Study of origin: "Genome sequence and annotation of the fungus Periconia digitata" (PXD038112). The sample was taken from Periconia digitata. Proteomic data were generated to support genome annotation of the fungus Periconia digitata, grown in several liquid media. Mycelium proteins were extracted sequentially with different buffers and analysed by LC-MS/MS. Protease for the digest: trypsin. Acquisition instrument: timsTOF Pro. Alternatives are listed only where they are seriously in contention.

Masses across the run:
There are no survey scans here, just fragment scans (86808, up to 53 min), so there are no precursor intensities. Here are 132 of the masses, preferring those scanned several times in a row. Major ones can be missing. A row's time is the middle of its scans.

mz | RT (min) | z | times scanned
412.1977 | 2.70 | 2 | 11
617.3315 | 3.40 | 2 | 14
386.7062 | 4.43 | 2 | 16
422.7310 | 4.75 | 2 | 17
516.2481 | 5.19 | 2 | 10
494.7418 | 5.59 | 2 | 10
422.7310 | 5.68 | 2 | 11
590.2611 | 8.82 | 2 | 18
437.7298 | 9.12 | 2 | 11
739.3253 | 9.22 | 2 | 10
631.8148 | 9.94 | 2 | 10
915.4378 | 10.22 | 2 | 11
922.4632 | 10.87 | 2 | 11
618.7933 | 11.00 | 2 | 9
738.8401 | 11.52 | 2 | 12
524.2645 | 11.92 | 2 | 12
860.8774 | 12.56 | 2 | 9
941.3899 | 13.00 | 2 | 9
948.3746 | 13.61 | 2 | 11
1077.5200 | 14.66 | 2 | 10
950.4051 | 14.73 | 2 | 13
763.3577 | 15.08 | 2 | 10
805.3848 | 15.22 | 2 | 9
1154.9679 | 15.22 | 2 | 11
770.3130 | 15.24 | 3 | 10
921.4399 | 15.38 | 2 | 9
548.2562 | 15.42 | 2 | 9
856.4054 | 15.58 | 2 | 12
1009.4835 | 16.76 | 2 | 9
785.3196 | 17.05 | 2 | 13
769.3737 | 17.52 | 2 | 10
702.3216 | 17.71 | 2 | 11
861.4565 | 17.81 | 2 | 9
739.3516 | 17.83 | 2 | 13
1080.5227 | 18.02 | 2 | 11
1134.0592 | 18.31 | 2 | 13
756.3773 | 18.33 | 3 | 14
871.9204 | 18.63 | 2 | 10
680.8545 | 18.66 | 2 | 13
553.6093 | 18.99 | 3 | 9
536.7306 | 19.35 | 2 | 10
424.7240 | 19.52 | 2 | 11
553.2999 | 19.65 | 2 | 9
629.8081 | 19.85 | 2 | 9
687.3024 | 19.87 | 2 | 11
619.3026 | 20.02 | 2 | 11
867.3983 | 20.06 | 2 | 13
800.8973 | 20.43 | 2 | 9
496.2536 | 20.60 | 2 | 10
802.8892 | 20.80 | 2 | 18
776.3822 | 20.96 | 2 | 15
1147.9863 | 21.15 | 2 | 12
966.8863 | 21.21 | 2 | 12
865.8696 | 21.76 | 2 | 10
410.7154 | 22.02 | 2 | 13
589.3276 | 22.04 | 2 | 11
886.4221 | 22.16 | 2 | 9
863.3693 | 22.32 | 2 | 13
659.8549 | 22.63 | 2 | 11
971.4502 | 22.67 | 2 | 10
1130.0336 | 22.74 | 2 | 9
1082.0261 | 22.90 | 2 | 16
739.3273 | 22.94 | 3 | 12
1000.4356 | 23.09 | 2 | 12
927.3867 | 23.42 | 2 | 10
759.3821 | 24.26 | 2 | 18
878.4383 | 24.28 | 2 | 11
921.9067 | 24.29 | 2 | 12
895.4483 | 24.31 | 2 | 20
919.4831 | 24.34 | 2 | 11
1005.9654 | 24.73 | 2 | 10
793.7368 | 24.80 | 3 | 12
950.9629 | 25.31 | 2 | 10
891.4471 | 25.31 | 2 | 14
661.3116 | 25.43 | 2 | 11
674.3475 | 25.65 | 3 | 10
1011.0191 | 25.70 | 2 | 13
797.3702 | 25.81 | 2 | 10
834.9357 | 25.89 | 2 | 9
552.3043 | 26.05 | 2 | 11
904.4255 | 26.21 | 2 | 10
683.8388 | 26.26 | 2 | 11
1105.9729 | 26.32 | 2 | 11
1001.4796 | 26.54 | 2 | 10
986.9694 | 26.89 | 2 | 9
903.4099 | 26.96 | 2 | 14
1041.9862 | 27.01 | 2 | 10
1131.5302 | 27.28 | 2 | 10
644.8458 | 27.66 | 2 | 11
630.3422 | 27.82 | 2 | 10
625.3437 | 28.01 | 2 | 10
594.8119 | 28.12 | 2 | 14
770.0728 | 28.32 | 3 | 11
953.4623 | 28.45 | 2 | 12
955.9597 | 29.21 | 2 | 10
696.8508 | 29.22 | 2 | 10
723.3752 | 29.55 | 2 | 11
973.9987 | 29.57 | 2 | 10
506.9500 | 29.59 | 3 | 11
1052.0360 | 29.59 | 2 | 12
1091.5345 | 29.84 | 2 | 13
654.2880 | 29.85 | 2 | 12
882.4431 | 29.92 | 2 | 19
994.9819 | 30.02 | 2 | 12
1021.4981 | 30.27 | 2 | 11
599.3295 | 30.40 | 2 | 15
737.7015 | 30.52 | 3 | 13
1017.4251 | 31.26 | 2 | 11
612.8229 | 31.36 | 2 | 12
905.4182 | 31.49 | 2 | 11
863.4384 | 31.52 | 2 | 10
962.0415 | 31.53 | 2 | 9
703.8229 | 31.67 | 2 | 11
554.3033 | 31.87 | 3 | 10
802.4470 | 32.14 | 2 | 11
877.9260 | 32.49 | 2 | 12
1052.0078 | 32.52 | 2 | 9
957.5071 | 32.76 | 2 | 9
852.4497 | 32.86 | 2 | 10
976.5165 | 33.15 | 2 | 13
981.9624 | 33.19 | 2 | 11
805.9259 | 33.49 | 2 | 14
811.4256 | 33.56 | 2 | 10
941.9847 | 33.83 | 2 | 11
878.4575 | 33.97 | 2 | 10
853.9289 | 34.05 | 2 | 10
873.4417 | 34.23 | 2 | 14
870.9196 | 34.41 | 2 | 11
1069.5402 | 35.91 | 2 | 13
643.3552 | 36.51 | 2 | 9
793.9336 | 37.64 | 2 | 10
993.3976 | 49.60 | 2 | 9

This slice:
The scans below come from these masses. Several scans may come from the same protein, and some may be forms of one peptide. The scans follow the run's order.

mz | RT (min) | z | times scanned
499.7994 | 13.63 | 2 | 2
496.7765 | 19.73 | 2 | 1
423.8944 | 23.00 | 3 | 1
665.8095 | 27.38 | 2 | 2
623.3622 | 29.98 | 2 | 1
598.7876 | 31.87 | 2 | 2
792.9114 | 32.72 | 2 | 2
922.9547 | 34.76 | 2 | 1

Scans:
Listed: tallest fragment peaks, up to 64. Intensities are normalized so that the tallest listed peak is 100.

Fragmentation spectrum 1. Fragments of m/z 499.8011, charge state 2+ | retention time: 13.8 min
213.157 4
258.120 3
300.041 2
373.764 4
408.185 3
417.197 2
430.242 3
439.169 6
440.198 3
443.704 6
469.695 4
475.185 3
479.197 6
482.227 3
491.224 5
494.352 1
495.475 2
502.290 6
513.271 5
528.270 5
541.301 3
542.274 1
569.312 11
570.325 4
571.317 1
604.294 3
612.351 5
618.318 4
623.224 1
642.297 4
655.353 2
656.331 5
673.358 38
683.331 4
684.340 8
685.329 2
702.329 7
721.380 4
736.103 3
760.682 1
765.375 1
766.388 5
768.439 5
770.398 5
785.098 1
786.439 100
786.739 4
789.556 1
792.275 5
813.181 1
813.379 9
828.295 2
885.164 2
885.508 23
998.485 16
ID: IVLGNGQAVK 85%
From: D-arabinono-1,4-lactone oxidase (PDIGIT_LOCUS9502, A0A9W4ULF4)
Fragment matches: b(2)+ (213.157), y(5)+ (502.290), y(7)-NH3+ (656.331), y(7)+ (673.358), y(8)+ (786.439), y(9)+ (885.508)

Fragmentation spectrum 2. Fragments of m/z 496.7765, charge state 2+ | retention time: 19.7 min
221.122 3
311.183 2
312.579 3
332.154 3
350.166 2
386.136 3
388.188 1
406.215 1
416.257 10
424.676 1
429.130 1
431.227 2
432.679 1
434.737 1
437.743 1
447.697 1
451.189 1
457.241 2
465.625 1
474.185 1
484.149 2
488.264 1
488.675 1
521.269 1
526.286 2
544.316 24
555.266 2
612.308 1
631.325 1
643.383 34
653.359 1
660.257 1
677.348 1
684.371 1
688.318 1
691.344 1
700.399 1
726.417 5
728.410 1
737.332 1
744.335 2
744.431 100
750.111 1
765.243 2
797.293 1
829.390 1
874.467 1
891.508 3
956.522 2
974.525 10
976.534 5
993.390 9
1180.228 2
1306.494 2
ID: TFTVQAGIR 99%
From: D-arabinono-1,4-lactone oxidase (PDIGIT_LOCUS9502, A0A9W4ULF4)
Fragment matches: b(3)-H2O+ (332.154), b(3)+ (350.166), y(4)+ (416.257), b(4)-H2O+ (431.227), y(8)-NH3++ (437.743), parent-NH3++ (488.264), y(5)+ (544.316), y(6)+ (643.383), b(7)-NH3+ (688.318), y(7)-H2O+ (726.417), y(7)+ (744.431), y(8)-NH3+ (874.467), y(8)+ (891.508)

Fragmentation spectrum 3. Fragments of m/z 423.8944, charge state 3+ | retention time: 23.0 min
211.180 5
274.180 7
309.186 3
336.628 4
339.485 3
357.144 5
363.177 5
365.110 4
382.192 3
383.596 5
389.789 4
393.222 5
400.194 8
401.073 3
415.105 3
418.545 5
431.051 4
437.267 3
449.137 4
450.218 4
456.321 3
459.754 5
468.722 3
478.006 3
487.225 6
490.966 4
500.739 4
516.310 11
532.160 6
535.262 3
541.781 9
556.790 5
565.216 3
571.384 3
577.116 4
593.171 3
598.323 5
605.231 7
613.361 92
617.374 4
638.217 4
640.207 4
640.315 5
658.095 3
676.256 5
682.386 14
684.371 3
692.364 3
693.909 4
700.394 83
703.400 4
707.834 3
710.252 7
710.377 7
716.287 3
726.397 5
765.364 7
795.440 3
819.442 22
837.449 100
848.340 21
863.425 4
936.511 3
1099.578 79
ID: GLYVHSPIEVR 90%
From: D-arabinono-1,4-lactone oxidase (PDIGIT_LOCUS9502, A0A9W4ULF4)
Fragment matches: internal YVH (400.194), y(8)-H2O++ (459.754), internal YVHS (487.225), y(4)+ (516.310), y(9)-NH3++ (541.781), y(10)-NH3++ (598.323), y(5)+ (613.361), y(6)-H2O+ (682.386), y(6)+ (700.394), y(7)-H2O+ (819.442), y(7)+ (837.449), y(8)+ (936.511), y(9)+ (1099.578)

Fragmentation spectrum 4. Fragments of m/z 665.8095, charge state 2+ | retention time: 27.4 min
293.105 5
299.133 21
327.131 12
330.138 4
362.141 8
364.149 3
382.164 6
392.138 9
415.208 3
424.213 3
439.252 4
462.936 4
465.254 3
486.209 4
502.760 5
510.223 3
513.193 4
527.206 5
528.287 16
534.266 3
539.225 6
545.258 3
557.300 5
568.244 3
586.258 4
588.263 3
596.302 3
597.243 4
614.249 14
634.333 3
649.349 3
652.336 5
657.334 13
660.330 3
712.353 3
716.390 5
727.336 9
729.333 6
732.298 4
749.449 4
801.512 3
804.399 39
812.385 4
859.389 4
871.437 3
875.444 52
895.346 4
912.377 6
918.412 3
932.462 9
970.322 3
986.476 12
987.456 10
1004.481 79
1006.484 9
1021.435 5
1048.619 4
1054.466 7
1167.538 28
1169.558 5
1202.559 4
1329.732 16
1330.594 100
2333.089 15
ID: YYEAFEHLMK 98%
From: D-arabinono-1,4-lactone oxidase (PDIGIT_LOCUS9502, A0A9W4ULF4)
Fragment matches: a(2)+ (299.133), b(2)+ (327.131), internal YEA (364.149), b(4)+ (527.206), y(4)+ (528.287), y(5)+ (657.334), y(6)+ (804.399), y(7)+ (875.444), y(8)-H2O+ (986.476), y(8)-NH3+ (987.456), y(8)+ (1004.481), y(9)+ (1167.538), parent+ (1330.594)

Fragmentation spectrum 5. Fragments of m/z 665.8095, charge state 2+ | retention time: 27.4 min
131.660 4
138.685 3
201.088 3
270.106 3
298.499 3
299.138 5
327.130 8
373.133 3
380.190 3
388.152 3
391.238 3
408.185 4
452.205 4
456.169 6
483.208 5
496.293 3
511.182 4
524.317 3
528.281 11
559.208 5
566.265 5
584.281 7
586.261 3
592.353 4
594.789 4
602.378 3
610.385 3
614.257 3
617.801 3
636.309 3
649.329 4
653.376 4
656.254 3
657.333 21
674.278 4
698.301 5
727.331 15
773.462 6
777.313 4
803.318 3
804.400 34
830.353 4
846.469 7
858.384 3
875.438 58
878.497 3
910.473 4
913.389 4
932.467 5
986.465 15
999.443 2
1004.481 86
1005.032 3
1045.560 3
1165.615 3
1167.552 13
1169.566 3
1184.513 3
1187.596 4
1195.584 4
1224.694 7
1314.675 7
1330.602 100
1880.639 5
The same precursor as scan 4 and at about the same time. Recurring here: that scan's b(2)+, y(5)+, y(6)+, y(7)+, y(8)+ and y(9)+.
ID: YYEAFEHLMK 99%
From: D-arabinono-1,4-lactone oxidase (PDIGIT_LOCUS9502, A0A9W4ULF4)
Fragment matches: a(2)+ (299.138), b(2)+ (327.130), internal EHL (380.190), y(3)+ (391.238), b(3)+ (456.169), y(9)++ (584.281), b(5)-H2O+ (656.254), y(5)+ (657.333), b(5)+ (674.278), b(6)+ (803.318), y(6)+ (804.400), y(7)+ (875.438), y(8)-H2O+ (986.465), y(8)+ (1004.481), y(9)+ (1167.552), b(9)+ (1184.513), parent+ (1330.602)

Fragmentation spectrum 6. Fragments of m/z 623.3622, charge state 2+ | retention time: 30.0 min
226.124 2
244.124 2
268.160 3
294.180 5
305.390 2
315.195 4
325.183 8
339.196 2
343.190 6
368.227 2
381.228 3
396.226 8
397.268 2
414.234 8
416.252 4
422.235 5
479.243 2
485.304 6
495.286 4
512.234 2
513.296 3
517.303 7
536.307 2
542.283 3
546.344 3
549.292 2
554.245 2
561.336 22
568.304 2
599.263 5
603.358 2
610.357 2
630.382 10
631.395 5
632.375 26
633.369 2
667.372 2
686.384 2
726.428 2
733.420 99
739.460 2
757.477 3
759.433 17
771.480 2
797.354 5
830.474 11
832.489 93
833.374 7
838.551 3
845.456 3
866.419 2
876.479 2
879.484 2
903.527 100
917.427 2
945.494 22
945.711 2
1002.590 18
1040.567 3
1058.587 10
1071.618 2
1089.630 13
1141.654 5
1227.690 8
ID: GVSVAVTAPAVFK 99%
From: hydroxyacid-oxoacid transhydrogenase (PDIGIT_LOCUS4855, A0A9W4XT33)
Fragment matches: y(2)+ (294.180), b(4)-H2O+ (325.183), b(5)-H2O+ (396.226), b(5)+ (414.234), a(6)+ (485.304), b(6)-H2O+ (495.286), b(6)+ (513.296), y(11)-H2O++ (536.307), y(5)+ (561.336), y(6)+ (632.375), b(8)-H2O+ (667.372), y(7)+ (733.420), y(8)+ (832.489), y(9)+ (903.527), y(10)+ (1002.590), y(11)-H2O+ (1071.618), y(11)+ (1089.630)

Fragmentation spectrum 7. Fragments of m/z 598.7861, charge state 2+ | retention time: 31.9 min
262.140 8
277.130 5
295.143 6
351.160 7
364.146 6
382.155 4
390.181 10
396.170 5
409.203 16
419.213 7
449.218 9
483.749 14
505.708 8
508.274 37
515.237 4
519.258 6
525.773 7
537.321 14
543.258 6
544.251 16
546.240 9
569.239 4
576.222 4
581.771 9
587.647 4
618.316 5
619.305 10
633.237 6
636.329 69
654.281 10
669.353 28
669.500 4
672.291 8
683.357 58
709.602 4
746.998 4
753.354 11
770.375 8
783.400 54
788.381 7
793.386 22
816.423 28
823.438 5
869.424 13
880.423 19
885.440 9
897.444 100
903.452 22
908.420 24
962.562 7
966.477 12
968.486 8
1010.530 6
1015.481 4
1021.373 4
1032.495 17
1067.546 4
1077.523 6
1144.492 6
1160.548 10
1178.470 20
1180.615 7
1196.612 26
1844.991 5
ID: EGINFQVFDK 90%
From: hydroxyacid-oxoacid transhydrogenase (PDIGIT_LOCUS4855, A0A9W4XT33)
Fragment matches: y(2)+ (262.140), y(3)+ (409.203), y(7)++ (449.218), y(4)+ (508.274), y(9)-NH3++ (525.773), b(5)-H2O+ (543.258), b(5)-NH3+ (544.251), y(5)-H2O+ (618.316), y(5)-NH3+ (619.305), y(5)+ (636.329), b(6)-NH3+ (672.291), b(7)-H2O+ (770.375), y(6)+ (783.400), b(7)+ (788.381), y(7)-NH3+ (880.423), y(7)+ (897.444), y(8)+ (1010.530), b(9)-H2O+ (1032.495), y(9)+ (1067.546)

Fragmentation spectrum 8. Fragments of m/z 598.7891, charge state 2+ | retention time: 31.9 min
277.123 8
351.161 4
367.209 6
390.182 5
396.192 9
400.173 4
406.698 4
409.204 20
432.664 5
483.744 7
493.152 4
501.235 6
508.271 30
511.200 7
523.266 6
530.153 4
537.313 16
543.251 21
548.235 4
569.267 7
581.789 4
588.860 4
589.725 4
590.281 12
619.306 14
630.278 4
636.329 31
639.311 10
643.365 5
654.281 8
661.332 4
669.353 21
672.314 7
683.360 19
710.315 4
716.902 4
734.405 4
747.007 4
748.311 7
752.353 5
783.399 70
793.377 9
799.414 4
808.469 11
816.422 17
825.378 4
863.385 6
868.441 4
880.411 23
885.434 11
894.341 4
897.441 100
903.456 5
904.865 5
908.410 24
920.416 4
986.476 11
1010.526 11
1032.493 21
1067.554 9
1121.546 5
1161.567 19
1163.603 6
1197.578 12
The same precursor as scan 7 and at about the same time. Shared peaks include that scan's y(3)+, y(4)+, y(5)+, y(6)+, y(7)+, y(8)+ and y(9)+.
ID: EGINFQVFDK 90%
From: hydroxyacid-oxoacid transhydrogenase (PDIGIT_LOCUS4855, A0A9W4XT33)
Fragment matches: b(4)-H2O+ (396.192), y(3)+ (409.204), y(4)+ (508.271), b(5)-H2O+ (543.251), parent-NH3++ (590.281), y(5)-NH3+ (619.306), y(5)+ (636.329), y(6)+ (783.399), y(7)-NH3+ (880.411), y(7)+ (897.441), y(8)+ (1010.526), b(9)-H2O+ (1032.493), y(9)+ (1067.554)

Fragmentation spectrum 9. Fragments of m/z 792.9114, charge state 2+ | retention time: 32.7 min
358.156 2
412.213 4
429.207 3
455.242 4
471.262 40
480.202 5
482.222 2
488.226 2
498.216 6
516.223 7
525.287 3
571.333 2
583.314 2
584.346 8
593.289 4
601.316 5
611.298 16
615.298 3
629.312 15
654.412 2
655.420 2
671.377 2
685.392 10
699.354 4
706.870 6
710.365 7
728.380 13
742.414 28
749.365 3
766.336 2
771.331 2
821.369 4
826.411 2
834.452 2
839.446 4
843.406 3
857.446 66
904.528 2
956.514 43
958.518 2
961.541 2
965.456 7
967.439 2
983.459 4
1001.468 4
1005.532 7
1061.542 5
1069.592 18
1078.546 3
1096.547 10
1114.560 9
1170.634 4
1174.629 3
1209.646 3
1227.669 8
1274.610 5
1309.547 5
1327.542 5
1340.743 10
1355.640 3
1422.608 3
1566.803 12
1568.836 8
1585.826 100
ID: EDIGTLVDGTIPQAR 99%
From: hydroxyacid-oxoacid transhydrogenase (PDIGIT_LOCUS4855, A0A9W4XT33)
Fragment matches: b(3)+ (358.156), y(4)+ (471.262), b(5)-H2O+ (498.216), b(5)+ (516.223), y(5)+ (584.346), a(6)+ (601.316), b(6)-H2O+ (611.298), b(6)+ (629.312), y(6)+ (685.392), b(7)-H2O+ (710.365), b(7)+ (728.380), y(7)+ (742.414), y(8)-H2O+ (839.446), b(8)+ (843.406), y(8)+ (857.446), y(9)+ (956.514), b(10)-H2O+ (983.459), b(10)+ (1001.468), y(10)+ (1069.592), b(11)-H2O+ (1096.547), b(11)+ (1114.560), y(11)+ (1170.634), y(12)-H2O+ (1209.646), y(12)+ (1227.669), y(13)+ (1340.743)

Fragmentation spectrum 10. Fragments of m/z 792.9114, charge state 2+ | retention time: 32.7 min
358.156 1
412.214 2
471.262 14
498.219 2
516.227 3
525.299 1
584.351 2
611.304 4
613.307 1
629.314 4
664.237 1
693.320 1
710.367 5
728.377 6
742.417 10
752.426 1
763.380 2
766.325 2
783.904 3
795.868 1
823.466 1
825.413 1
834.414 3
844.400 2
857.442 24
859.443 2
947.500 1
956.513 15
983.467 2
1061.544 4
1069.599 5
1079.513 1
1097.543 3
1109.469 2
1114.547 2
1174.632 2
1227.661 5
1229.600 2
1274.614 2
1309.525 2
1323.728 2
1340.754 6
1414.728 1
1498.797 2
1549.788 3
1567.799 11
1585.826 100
The same precursor as scan 9 and at about the same time. Recurring here: scan 9's y(4)+, y(5)+, y(7)+, y(8)+, y(9)+, y(10)+, y(12)+ and y(13)+.
ID: EDIGTLVDGTIPQAR 99%
From: hydroxyacid-oxoacid transhydrogenase (PDIGIT_LOCUS4855, A0A9W4XT33)
Fragment matches: b(3)+ (358.156), y(4)+ (471.262), b(5)-H2O+ (498.219), b(5)+ (516.227), y(5)+ (584.351), b(6)-H2O+ (611.304), b(6)+ (629.314), b(7)-H2O+ (710.367), b(7)+ (728.377), y(7)+ (742.417), parent-H2O++ (783.904), b(8)-H2O+ (825.413), y(8)+ (857.442), y(9)+ (956.513), b(10)-H2O+ (983.467), y(10)+ (1069.599), b(11)+ (1114.547), y(12)+ (1227.661), y(13)-NH3+ (1323.728), y(13)+ (1340.754)

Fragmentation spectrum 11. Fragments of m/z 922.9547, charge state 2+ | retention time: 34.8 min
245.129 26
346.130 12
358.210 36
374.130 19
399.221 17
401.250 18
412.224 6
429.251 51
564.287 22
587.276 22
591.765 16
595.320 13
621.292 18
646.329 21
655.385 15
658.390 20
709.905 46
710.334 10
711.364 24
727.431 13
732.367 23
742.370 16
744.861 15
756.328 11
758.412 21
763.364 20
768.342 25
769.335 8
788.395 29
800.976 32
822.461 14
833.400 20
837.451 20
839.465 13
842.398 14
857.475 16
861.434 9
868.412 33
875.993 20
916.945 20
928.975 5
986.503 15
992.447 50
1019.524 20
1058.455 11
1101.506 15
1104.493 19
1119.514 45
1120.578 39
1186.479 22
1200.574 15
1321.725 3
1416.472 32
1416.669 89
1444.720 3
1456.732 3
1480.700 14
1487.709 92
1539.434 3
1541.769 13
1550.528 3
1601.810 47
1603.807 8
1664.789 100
ID: LMLAPSLEMQNVDVER 60%
From: hydroxyacid-oxoacid transhydrogenase (PDIGIT_LOCUS4855, A0A9W4XT33), if the peptide is right
Fragment matches: b(2)+ (245.129), b(3)+ (358.210), b(4)+ (429.251), b(6)-H2O+ (595.320), b(8)-H2O+ (837.451), y(7)-NH3+ (842.398), b(9)+ (986.503), y(9)-H2O+ (1101.506), y(9)+ (1119.514), y(12)+ (1416.669), y(13)+ (1487.709), b(14)+ (1541.769)

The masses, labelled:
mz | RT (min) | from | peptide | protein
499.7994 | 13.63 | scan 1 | IVLGNGQAVK | D-arabinono-1,4-lactone oxidase (A0A9W4ULF4)
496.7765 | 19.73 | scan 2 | TFTVQAGIR | D-arabinono-1,4-lactone oxidase (A0A9W4ULF4)
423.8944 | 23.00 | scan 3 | GLYVHSPIEVR | D-arabinono-1,4-lactone oxidase (A0A9W4ULF4)
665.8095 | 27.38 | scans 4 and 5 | YYEAFEHLMK | D-arabinono-1,4-lactone oxidase (A0A9W4ULF4)
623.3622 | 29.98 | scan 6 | GVSVAVTAPAVFK | hydroxyacid-oxoacid transhydrogenase (A0A9W4XT33)
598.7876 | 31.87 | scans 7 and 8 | EGINFQVFDK | hydroxyacid-oxoacid transhydrogenase (A0A9W4XT33)
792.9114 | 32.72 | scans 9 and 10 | EDIGTLVDGTIPQAR | hydroxyacid-oxoacid transhydrogenase (A0A9W4XT33)
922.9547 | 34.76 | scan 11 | LMLAPSLEMQNVDVER (uncertain) | hydroxyacid-oxoacid transhydrogenase (A0A9W4XT33), if the peptide is right

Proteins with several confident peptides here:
- Scans 1, 2, 3, 4 and 5: 4 peptides of D-arabinono-1,4-lactone oxidase (PDIGIT_LOCUS9502, A0A9W4ULF4). These scans cover residues 123-131, 184-193, 386-396 and 439-448 of its 602 residues.
- Scans 6, 7, 8, 9 and 10: 3 peptides of hydroxyacid-oxoacid transhydrogenase (PDIGIT_LOCUS4855, A0A9W4XT33). These scans cover residues 122-131, 380-392 and 451-465 of its 495 residues. Scan 11 may belong here too.